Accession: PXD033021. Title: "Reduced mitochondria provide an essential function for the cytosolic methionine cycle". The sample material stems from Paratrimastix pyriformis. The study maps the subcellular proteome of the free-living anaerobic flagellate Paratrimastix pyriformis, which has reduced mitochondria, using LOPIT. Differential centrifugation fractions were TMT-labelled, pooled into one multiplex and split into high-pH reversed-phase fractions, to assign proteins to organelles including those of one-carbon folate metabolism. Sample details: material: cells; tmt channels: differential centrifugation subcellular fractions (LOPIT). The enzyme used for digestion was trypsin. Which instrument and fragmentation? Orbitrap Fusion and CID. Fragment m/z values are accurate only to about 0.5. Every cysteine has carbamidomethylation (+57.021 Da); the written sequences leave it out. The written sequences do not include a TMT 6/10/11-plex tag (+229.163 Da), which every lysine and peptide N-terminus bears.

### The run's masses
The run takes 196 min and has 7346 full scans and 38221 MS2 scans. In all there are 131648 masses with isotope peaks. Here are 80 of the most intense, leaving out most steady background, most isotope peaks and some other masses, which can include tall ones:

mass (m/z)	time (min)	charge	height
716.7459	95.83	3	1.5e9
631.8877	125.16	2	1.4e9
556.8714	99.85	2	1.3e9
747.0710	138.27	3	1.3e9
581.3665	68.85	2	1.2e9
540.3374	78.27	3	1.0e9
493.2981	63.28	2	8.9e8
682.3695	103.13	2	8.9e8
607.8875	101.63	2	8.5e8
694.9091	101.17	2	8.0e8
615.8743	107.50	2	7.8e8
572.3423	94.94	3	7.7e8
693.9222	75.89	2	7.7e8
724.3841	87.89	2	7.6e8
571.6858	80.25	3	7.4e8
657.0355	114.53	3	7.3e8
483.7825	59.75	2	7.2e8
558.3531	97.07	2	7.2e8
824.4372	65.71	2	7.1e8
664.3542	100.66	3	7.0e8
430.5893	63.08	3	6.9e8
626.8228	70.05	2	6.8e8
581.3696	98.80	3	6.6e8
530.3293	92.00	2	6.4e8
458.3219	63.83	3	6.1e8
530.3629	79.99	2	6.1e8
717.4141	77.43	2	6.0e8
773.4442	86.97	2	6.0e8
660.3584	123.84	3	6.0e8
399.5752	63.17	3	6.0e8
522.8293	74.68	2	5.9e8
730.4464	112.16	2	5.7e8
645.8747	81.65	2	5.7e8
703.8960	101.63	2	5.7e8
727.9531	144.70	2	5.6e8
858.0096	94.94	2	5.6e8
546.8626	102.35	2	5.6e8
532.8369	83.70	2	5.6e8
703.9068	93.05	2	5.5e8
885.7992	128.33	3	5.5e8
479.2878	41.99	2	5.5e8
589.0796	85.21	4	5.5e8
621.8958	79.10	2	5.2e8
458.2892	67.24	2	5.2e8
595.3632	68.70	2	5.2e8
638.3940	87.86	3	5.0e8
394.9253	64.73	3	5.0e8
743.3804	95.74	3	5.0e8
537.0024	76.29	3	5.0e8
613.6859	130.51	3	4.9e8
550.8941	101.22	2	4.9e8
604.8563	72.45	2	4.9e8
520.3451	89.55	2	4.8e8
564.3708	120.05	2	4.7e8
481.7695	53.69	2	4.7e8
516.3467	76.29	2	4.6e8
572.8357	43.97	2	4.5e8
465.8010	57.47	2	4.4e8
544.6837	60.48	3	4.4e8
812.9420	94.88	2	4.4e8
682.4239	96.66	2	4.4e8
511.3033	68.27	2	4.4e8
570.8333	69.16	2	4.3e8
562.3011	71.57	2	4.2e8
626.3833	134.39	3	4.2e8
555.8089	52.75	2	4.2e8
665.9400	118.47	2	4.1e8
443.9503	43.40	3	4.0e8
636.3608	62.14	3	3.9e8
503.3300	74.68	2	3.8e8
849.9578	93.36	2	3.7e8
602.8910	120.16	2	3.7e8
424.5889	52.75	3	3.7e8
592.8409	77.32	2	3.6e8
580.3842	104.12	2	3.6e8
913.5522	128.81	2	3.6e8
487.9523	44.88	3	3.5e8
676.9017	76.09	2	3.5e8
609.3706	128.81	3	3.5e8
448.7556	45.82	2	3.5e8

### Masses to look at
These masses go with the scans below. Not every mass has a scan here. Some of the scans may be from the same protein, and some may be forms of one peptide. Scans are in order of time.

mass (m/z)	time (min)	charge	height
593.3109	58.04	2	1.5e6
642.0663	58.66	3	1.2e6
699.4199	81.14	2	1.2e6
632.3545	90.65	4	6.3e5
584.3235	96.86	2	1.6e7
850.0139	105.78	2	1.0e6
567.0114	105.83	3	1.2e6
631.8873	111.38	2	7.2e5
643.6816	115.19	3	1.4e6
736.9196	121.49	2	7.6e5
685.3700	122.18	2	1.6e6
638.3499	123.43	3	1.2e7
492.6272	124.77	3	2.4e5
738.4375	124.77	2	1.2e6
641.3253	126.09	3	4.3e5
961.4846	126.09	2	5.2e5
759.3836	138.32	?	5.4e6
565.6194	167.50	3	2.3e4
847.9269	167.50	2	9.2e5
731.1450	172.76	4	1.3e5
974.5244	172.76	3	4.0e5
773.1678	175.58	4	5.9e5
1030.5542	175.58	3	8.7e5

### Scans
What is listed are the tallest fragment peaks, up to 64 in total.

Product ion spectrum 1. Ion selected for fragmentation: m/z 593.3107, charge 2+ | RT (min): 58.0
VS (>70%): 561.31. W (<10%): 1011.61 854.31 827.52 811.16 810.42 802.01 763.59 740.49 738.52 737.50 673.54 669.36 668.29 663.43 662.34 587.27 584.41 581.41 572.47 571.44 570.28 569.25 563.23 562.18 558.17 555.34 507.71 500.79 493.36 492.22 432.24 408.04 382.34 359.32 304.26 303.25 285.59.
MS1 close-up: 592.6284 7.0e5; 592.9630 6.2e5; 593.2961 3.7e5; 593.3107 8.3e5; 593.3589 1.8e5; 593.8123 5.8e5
Rank 1: M[Oxidation]TYADAIR (90%)
Fragment annotation: 359.32 -> y3 +AIR, 827.52 -> b5, 584.41 -> p-H2O²⁺

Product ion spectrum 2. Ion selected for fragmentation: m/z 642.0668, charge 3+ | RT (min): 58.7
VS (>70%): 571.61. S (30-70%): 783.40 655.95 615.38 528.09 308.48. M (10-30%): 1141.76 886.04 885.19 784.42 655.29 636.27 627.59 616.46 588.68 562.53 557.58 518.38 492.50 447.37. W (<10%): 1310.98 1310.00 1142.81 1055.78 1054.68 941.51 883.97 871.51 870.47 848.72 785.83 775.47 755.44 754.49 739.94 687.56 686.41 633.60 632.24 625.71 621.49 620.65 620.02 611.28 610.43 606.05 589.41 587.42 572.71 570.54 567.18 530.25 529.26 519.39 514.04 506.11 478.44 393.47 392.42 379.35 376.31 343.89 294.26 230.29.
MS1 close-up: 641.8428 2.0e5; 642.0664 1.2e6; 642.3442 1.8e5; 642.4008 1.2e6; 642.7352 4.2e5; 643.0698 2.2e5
Rank 1: KPTPTASPAPAAK (99%)
Fragment annotation: 376.31 -> y1 +K, 447.37 -> y2 +A, 518.38 -> y3 +A, 615.38 -> y4 +P, 308.48 -> y4²⁺, 686.41 -> y5 +A, 343.89 -> y5²⁺, 783.40 -> y6 +P, 392.42 -> y6²⁺, 870.47 -> y7 +S, 941.51 -> y8 +A, 570.54 -> y10²⁺ +PT, 587.42 -> b1 +K, 294.26 -> b1²⁺, 492.50 -> b5²⁺, 1054.68 -> b6 +A, 528.09 -> b6²⁺, 1141.76 -> b7 +S, 571.61 -> b7²⁺, 620.02 -> b8²⁺ +P, 655.29 -> b9²⁺ +A, 562.53 -> b7-H2O²⁺, 636.27 -> p-H2O³⁺, 519.39 -> y3+i, 616.46 -> y4+i, 1055.78 -> b6+i, 1142.81 -> b7+i

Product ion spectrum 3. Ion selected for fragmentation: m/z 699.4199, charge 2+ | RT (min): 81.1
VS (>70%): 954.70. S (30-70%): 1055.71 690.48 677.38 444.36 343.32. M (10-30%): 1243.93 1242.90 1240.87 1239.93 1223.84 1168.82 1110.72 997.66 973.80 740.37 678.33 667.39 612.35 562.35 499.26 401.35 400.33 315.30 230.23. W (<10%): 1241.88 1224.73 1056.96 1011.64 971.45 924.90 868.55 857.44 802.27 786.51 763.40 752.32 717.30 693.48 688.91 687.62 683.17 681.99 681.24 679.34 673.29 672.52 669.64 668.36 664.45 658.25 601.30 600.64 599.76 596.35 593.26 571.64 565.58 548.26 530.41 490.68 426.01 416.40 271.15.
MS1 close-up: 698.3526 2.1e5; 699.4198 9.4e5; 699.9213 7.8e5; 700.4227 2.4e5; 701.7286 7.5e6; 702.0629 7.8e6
Rank 1: LTPAQQEIIR (99%)
Fragment annotation: 401.35 -> y3 +IIR, 530.41 -> y4 +E, 786.51 -> y6 +QQ, 954.70 -> y8 +PA, 1055.71 -> y9 +T, 343.32 -> b1 +L, 444.36 -> b2 +T, 612.35 -> b4 +PA, 868.55 -> b6 +QQ, 997.66 -> b7 +E, 1110.72 -> b8 +I, 1223.84 -> b9 +I, 271.15 -> y2-NH3, 315.30 -> a1, 416.40 -> a2, 690.48 -> p-H2O²⁺, 1224.73 -> b9+i

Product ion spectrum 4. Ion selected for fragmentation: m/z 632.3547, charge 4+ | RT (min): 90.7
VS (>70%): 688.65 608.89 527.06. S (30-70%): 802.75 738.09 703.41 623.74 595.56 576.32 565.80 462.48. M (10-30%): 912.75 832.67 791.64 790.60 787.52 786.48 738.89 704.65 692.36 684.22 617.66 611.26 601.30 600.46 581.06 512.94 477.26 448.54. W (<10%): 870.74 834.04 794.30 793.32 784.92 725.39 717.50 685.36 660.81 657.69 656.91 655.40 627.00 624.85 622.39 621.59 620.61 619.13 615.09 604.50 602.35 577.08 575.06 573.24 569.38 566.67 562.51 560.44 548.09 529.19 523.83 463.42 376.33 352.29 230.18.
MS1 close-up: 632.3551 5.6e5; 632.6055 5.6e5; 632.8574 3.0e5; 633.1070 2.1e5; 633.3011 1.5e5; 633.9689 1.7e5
Rank 1: WLQEHEVWKEPETK (99%)
Fragment annotation: 376.33 -> y1 +K, 477.26 -> y2 +T, 703.41 -> y4 +PE, 832.67 -> y5 +E, 595.56 -> y6²⁺ +K, 688.65 -> y7²⁺ +W, 738.09 -> y8²⁺ +V, 802.75 -> y9²⁺ +E, 581.06 -> y10³⁺ +H, 786.48 -> b4, 462.48 -> b5²⁺ +H, 527.06 -> b6²⁺ +E, 576.32 -> b7²⁺ +V, 565.80 -> b9³⁺ +WK, 912.75 -> b10²⁺ +E, 608.89 -> b10³⁺, 684.22 -> b12³⁺ +PE, 787.52 -> b4+i

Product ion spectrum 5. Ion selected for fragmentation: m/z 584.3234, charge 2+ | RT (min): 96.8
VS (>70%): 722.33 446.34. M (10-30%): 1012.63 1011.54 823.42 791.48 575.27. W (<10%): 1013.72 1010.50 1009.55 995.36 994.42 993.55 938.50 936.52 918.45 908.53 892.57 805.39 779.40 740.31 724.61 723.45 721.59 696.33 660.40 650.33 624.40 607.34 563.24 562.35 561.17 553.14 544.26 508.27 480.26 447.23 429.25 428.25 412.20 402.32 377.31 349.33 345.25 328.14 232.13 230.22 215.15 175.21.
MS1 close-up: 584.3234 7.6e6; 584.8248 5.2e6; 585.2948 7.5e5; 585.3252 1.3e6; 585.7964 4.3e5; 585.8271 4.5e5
Rank 1: FMVDTIGR (99%)
Fragment annotation: 175.21 -> y1 +R, 232.13 -> y2 +G, 345.25 -> y3 +I, 446.34 -> y4 +T, 561.17 -> y5 +D, 660.40 -> y6 +V, 791.48 -> y7 +M, 377.31 -> b1 +F, 508.27 -> b2 +M, 607.34 -> b3 +V, 722.33 -> b4 +D, 823.42 -> b5 +T, 936.52 -> b6 +I, 993.55 -> b7 +G, 215.15 -> y2-NH3, 805.39 -> b5-H2O, 918.45 -> b6-H2O, 349.33 -> a1, 575.27 -> p-H2O²⁺, 447.23 -> y4+i, 723.45 -> b4+i, 994.42 -> b7+i

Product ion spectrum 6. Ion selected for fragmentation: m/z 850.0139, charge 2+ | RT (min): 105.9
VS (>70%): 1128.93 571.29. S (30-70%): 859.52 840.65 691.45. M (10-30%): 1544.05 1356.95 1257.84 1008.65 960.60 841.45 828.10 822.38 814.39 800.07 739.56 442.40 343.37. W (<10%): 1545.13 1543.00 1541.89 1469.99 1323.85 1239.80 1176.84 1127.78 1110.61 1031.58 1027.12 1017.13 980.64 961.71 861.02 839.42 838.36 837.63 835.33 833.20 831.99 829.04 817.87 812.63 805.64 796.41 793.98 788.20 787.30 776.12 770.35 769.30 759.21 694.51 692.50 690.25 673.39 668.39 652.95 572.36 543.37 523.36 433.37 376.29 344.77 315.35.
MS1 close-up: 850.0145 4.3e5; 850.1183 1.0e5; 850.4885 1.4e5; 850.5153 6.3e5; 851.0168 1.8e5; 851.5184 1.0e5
Rank 1: LVEPATPAPAFK (99%)
Fragment annotation: 376.29 -> y1 +K, 523.36 -> y2 +F, 691.45 -> y4 +PA, 859.52 -> y6 +PA, 960.60 -> y7 +T, 1031.58 -> y8 +A, 1128.93 -> y9 +P, 1257.84 -> y10 +E, 1356.95 -> y11 +V, 343.37 -> b1 +L, 442.40 -> b2 +V, 571.29 -> b3 +E, 668.39 -> b4 +P, 739.56 -> b5 +A, 840.65 -> b6 +T, 1008.65 -> b8 +PA, 1176.84 -> b10 +PA, 1323.85 -> b11 +F, 1110.61 -> y9-H2O, 1239.80 -> y10-H2O, 822.38 -> b6-H2O, 315.35 -> a1, 543.37 -> a3, 812.63 -> a6, 980.64 -> a8, 572.36 -> b3+i, 692.50 -> y4+i, 961.71 -> y7+i

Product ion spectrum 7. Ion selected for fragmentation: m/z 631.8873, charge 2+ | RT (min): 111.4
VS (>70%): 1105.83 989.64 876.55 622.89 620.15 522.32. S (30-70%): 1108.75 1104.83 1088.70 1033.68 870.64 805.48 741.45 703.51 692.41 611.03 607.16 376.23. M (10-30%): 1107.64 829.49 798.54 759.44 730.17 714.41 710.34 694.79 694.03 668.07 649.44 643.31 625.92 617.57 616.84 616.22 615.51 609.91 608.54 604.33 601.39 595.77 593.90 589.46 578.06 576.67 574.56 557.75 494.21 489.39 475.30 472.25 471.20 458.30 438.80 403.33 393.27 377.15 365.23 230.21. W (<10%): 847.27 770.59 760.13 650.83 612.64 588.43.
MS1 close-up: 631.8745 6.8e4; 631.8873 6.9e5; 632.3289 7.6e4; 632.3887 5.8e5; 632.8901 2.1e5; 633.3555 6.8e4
Rank 1: YEIGIALVR (99%)
Fragment annotation: 458.30 -> y4, 741.45 -> y7 +IGI, 870.64 -> y8 +E, 393.27 -> b1 +Y, 522.32 -> b2 +E, 692.41 -> b4 +IG, 805.48 -> b5 +I, 876.55 -> b6 +A, 989.64 -> b7 +L, 1088.70 -> b8 +V, 365.23 -> a1, 622.89 -> p-H2O²⁺

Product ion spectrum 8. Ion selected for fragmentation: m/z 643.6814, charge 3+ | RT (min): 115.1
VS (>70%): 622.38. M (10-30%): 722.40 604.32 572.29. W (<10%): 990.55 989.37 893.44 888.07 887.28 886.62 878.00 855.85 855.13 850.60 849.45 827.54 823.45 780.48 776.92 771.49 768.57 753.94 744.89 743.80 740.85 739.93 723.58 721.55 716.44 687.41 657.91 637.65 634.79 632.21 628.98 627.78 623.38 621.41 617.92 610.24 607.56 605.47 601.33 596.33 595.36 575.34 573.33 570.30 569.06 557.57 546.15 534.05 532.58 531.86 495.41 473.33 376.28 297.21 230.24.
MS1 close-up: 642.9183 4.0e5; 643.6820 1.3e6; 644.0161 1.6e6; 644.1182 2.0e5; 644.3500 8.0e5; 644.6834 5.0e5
Rank 1: FMVDTIGRPIFM[Oxidation]TR (99%)
Fragment annotation: 780.48 -> y6, 604.32 -> y10²⁺, 607.56 -> b3 +FMV, 722.40 -> b4 +D, 575.34 -> b8²⁺, 723.58 -> b4+i

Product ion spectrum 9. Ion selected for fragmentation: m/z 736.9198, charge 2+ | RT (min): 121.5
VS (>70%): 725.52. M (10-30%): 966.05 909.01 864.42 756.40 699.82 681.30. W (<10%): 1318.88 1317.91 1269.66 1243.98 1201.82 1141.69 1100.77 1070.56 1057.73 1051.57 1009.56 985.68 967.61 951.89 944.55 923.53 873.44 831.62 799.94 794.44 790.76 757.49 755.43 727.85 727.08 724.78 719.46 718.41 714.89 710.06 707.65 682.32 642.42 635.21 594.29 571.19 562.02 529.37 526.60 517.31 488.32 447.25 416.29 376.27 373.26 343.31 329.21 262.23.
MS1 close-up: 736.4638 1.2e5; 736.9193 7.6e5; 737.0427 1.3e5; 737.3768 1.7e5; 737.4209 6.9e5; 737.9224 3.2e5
Rank 1: WIILTEDTPR (90%)
Fragment annotation: 373.26 -> y3 +TPR, 488.32 -> y4 +D, 718.41 -> y6 +TE, 944.55 -> y8 +IL, 1057.73 -> y9 +I, 416.29 -> b1 +W, 529.37 -> b2 +I, 642.42 -> b3 +I, 755.43 -> b4 +L, 985.68 -> b6 +TE, 1100.77 -> b7 +D

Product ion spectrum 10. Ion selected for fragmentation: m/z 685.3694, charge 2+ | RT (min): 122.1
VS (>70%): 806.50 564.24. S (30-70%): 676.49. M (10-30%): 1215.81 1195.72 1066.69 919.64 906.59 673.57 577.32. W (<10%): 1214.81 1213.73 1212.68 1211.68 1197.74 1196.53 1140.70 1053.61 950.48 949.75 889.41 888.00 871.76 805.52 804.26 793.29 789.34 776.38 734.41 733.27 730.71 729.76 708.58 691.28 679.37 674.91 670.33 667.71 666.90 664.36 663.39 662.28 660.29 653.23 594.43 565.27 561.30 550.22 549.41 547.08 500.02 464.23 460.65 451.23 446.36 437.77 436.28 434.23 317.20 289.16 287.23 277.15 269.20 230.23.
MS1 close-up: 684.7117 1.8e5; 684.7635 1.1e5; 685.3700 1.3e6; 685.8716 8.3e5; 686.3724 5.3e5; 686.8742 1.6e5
Rank 1: SFINDIFER (99%)
Fragment annotation: 451.23 -> y3 +FER, 564.24 -> y4 +I, 679.37 -> y5 +D, 793.29 -> y6 +N, 906.59 -> y7 +I, 1053.61 -> y8 +F, 317.20 -> b1 +S, 464.23 -> b2 +F, 577.32 -> b3 +I, 691.28 -> b4 +N, 806.50 -> b5 +D, 919.64 -> b6 +I, 1066.69 -> b7 +F, 1195.72 -> b8 +E, 287.23 -> y2-NH3, 434.23 -> y3-NH3, 662.28 -> y5-NH3, 889.41 -> y7-NH3, 673.57 -> b4-H2O, 289.16 -> a1, 436.28 -> a2, 549.41 -> a3, 676.49 -> p-H2O²⁺, 565.27 -> y4+i, 1196.53 -> b8+i

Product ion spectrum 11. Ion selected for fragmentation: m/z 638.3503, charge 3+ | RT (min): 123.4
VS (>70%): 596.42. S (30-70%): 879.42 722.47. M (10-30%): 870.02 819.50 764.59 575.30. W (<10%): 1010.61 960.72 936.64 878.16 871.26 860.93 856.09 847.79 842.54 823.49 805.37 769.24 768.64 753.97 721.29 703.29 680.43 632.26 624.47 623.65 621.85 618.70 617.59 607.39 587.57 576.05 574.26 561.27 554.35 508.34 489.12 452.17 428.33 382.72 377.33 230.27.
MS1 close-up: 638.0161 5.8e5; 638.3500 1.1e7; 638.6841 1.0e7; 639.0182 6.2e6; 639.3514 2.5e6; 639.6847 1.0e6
Compared with scan 8, this peptide measures about 15.99 Da lighter. Shared peaks include that scan's b3, b4 and b8²⁺. Moved by the same mass, divided by the ion's charge: that scan's y6 to 764.59, y10²⁺ to 596.42.
Rank 1: FMVDTIGRPIFMTR (99%)
Fragment annotation: 554.35 -> y4, 764.59 -> y6 +PI, 596.42 -> y10²⁺, 769.24 -> y13²⁺ +MVD, 377.33 -> b1 +F, 508.34 -> b2 +M, 607.39 -> b3 +V, 722.47 -> b4 +D, 823.49 -> b5 +T, 575.30 -> b8²⁺ +IGR, 680.43 -> b10²⁺ +PI, 753.97 -> b11²⁺ +F, 819.50 -> b12²⁺ +M, 870.02 -> b13²⁺ +T, 587.57 -> y10-H2O²⁺

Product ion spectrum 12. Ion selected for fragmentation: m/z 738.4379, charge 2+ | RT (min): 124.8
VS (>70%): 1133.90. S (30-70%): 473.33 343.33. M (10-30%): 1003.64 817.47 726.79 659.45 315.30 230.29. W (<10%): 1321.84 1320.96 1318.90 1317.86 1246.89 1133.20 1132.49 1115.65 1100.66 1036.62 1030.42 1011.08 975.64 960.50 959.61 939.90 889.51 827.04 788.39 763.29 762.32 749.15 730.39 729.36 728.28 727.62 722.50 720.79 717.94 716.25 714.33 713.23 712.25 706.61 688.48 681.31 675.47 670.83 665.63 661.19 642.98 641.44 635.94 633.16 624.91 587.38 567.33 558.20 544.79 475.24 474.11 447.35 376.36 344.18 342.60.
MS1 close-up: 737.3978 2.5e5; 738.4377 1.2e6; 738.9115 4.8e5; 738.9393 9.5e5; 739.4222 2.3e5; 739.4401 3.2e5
Rank 1: IPFTEWPK (99%)
Fragment annotation: 376.36 -> y1 +K, 473.33 -> y2 +P, 659.45 -> y3 +W, 788.39 -> y4 +E, 889.51 -> y5 +T, 1133.90 -> y7 +PF, 567.33 -> y7²⁺, 343.33 -> b1 +I, 587.38 -> b3 +PF, 688.48 -> b4 +T, 817.47 -> b5 +E, 1003.64 -> b6 +W, 1100.66 -> b7 +P, 315.30 -> a1

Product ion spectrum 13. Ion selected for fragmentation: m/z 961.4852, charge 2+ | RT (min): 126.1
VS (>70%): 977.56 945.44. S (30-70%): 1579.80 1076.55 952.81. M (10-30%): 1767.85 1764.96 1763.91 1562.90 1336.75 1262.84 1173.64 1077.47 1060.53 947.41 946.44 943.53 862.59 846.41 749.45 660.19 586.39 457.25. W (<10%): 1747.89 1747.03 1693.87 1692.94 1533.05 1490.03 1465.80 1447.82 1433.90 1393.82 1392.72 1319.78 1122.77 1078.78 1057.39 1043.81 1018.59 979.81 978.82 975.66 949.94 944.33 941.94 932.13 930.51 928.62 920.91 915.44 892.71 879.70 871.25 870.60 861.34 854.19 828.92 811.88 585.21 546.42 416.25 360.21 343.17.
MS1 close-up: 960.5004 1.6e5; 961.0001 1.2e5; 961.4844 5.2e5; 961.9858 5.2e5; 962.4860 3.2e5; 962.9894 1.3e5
Rank 1: LNEYLDVWGNEQGR (99%)
Fragment annotation: 360.21 -> y3 +QGR, 660.19 -> y6 +GNE, 846.41 -> y7 +W, 945.44 -> y8 +V, 1060.53 -> y9 +D, 1173.64 -> y10 +L, 1336.75 -> y11 +Y, 1465.80 -> y12 +E, 1579.80 -> y13 +N, 457.25 -> b2 +LN, 586.39 -> b3 +E, 749.45 -> b4 +Y, 862.59 -> b5 +L, 977.56 -> b6 +D, 1076.55 -> b7 +V, 1262.84 -> b8 +W, 1319.78 -> b9 +G, 1433.90 -> b10 +N, 1562.90 -> b11 +E, 1747.89 -> b13 +QG, 585.21 -> y5-H2O, 928.62 -> y8-NH3, 1447.82 -> y12-H2O, 343.17 -> b1 or y3-NH3, 952.81 -> p-H2O²⁺, 946.44 -> y8+i, 1077.47 -> b7+i

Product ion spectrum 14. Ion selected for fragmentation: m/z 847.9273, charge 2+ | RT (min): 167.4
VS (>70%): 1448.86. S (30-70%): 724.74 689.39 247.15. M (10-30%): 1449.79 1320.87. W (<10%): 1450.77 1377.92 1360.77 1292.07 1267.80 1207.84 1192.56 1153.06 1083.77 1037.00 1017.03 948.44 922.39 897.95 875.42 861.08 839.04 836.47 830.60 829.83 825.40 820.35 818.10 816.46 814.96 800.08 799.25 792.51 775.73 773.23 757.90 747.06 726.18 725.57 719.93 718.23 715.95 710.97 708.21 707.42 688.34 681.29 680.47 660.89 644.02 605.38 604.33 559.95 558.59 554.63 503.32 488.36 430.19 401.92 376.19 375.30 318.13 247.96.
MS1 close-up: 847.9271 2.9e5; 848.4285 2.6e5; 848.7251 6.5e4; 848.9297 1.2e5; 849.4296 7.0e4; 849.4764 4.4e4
Rank 1: DGTGFLQCVLGAPM (99%)
Fragment annotation: 247.15 -> y2 +PM, 318.13 -> y3 +A, 375.30 -> y4 +G, 488.36 -> y5 +L, 503.32 -> b3 +DGT, 820.35 -> b6 +GFL, 948.44 -> b7 +Q, 1207.84 -> b9 +CV, 1320.87 -> b10 +L, 1377.92 -> b11 +G, 1448.86 -> b12 +A, 689.39 -> b5-H2O, 1360.77 -> b11-NH3, 839.04 -> p-H2O²⁺, 1449.79 -> b12+i

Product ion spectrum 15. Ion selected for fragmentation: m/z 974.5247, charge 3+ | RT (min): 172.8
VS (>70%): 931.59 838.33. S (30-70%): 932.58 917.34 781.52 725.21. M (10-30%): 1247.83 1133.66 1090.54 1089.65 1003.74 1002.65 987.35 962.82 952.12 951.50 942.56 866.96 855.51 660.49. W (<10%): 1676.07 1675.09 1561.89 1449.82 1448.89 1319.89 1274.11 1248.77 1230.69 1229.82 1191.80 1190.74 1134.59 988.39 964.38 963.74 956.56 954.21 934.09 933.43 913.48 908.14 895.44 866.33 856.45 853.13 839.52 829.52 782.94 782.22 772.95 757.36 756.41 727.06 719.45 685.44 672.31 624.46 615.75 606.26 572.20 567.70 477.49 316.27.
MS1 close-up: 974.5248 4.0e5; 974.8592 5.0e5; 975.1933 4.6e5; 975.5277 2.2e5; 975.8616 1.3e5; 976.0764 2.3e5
Rank 1: GGVELAVDYWELIGTSAPDLETK (99%)
Fragment annotation: 477.49 -> y2 +TK, 719.45 -> y4 +LE, 931.59 -> y6 +PD, 1002.65 -> y7 +A, 1089.65 -> y8 +S, 1190.74 -> y9 +T, 1247.83 -> y10 +G, 624.46 -> y10²⁺, 685.44 -> b5, 756.41 -> b6 +A, 855.51 -> b7 +V, 1133.66 -> b9 +DY, 660.49 -> b10²⁺ +W, 1448.89 -> b11 +E, 725.21 -> b11²⁺, 1561.89 -> b12 +L, 781.52 -> b12²⁺, 1675.09 -> b13 +I, 838.33 -> b13²⁺, 866.96 -> b14²⁺ +G, 917.34 -> b15²⁺ +T, 913.48 -> y6-H2O, 908.14 -> b15-H2O²⁺, 951.50 -> b16-H2O²⁺, 987.35 -> b17-H2O²⁺, 316.27 -> a2, 942.56 -> a8, 856.45 -> b7+i, 932.58 -> y6+i, 1003.74 -> y7+i, 1134.59 -> b9+i, 1191.80 -> y9+i, 1248.77 -> y10+i, 1449.82 -> b11+i

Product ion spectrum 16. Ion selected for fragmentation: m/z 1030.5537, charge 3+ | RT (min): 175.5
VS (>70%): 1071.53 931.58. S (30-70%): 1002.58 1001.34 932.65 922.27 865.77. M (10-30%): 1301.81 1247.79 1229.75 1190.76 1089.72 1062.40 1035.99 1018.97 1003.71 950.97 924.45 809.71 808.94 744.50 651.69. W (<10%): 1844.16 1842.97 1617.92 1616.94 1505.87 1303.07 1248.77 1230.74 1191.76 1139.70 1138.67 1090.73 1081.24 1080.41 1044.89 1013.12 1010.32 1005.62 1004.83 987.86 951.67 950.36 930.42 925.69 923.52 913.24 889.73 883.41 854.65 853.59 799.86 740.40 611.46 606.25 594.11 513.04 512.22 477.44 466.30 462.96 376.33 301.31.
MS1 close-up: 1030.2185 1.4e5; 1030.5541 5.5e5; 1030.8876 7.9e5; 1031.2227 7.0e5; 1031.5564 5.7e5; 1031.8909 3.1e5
Compared with scan 15, this peptide measures about 168.09 Da heavier. Shared peaks include that scan's y2, y6, y8, y9 and y10. Moved by the same mass, divided by the ion's charge: that scan's b5 to 853.59 (b7 here), b9 to 1301.81 (b11 here), b10²⁺ to 744.50 (b12²⁺ here), b11 to 1616.94 (b13 here), b11²⁺ to 808.94 (b13²⁺ here).
Rank 1: APGGVELAVDYWELIGTSAPDLETK (99%)
Fragment annotation: 376.33 -> y1 +K, 477.44 -> y2 +T, 931.58 -> y6, 466.30 -> y6²⁺, 1089.72 -> y8 +SA, 1190.76 -> y9 +T, 1247.79 -> y10 +G, 301.31 -> b1 +A, 611.46 -> b5, 740.40 -> b6 +E, 853.59 -> b7 +L, 1138.67 -> b10 +AVD, 1301.81 -> b11 +Y, 651.69 -> b11²⁺, 744.50 -> b12²⁺ +W, 1616.94 -> b13 +E, 808.94 -> b13²⁺, 865.77 -> b14²⁺ +L, 1842.97 -> b15 +I, 922.27 -> b15²⁺, 950.97 -> b16²⁺ +G, 1001.34 -> b17²⁺ +T, 1044.89 -> b18²⁺ +S, 1080.41 -> b19²⁺ +A, 1229.75 -> y10-H2O, 1005.62 -> b9-H2O, 913.24 -> b15-H2O²⁺, 1071.53 -> b19-H2O²⁺, 854.65 -> b7+i, 932.65 -> y6+i, 1090.73 -> y8+i, 1139.70 -> b10+i, 1191.76 -> y9+i, 1248.77 -> y10+i, 1617.92 -> b13+i, 1844.16 -> b15+i

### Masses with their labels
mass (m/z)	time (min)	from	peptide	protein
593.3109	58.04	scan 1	M[Oxidation]TYADAIR	asparagine--tRNA ligase (A0ABQ8UDE5)
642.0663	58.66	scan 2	KPTPTASPAPAAK	asparagine--tRNA ligase (A0ABQ8UDE5)
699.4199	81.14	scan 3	LTPAQQEIIR	Piwi-like protein (A0ABQ8UHF4)
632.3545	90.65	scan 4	WLQEHEVWKEPETK	asparagine--tRNA ligase (A0ABQ8UDE5)
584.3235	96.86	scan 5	FMVDTIGR	asparagine--tRNA ligase (A0ABQ8UDE5)
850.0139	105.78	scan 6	LVEPATPAPAFK	asparagine--tRNA ligase (A0ABQ8UDE5)
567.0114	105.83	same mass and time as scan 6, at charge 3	LVEPATPAPAFK	asparagine--tRNA ligase (A0ABQ8UDE5)
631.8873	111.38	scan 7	YEIGIALVR	RING-type domain-containing protein (A0ABQ8U980)
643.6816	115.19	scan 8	FMVDTIGRPIFM[Oxidation]TR	asparagine--tRNA ligase (A0ABQ8UDE5)
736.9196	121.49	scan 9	WIILTEDTPR	Piwi-like protein (A0ABQ8UHF4)
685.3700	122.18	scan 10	SFINDIFER	Histone H2B (A0ABQ8UJD0)
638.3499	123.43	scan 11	FMVDTIGRPIFMTR	asparagine--tRNA ligase (A0ABQ8UDE5)
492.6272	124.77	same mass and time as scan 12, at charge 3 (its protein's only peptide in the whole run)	IPFTEWPK	Calcineurin-like phosphoesterase domain-containing protein (A0ABQ8USB1) (rests on one peptide)
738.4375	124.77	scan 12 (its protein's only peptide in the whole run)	IPFTEWPK	Calcineurin-like phosphoesterase domain-containing protein (A0ABQ8USB1) (rests on one peptide)
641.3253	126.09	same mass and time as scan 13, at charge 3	LNEYLDVWGNEQGR	RING-type domain-containing protein (A0ABQ8U980)
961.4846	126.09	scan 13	LNEYLDVWGNEQGR	RING-type domain-containing protein (A0ABQ8U980)
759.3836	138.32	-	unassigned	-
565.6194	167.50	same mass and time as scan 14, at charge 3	DGTGFLQCVLGAPM	asparagine--tRNA ligase (A0ABQ8UDE5)
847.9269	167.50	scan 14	DGTGFLQCVLGAPM	asparagine--tRNA ligase (A0ABQ8UDE5)
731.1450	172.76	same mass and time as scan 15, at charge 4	GGVELAVDYWELIGTSAPDLETK	asparagine--tRNA ligase (A0ABQ8UDE5)
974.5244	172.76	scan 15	GGVELAVDYWELIGTSAPDLETK	asparagine--tRNA ligase (A0ABQ8UDE5)
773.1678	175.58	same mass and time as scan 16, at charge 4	APGGVELAVDYWELIGTSAPDLETK	asparagine--tRNA ligase (A0ABQ8UDE5)
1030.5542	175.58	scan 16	APGGVELAVDYWELIGTSAPDLETK	asparagine--tRNA ligase (A0ABQ8UDE5)

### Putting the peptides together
- Scans 1, 2, 4, 5, 6, 8, 11, 14, 15 and 16: 9 peptides of asparagine--tRNA ligase (PAPYR_7293, A0ABQ8UDE5). These scans cover residues 81-93, 100-111, 146-159, 186-210, 381-402 and 418-431 of its 540 residues.
- Scans 3 and 9: 2 peptides of Piwi-like protein (PAPYR_7411, A0ABQ8UHF4). These scans cover residues 544-553 and 732-741 of its 1129 residues.
- Scans 7 and 13: 2 peptides of RING-type domain-containing protein (PAPYR_9085, A0ABQ8U980). These scans cover residues 129-142 and 178-186 of its 582 residues.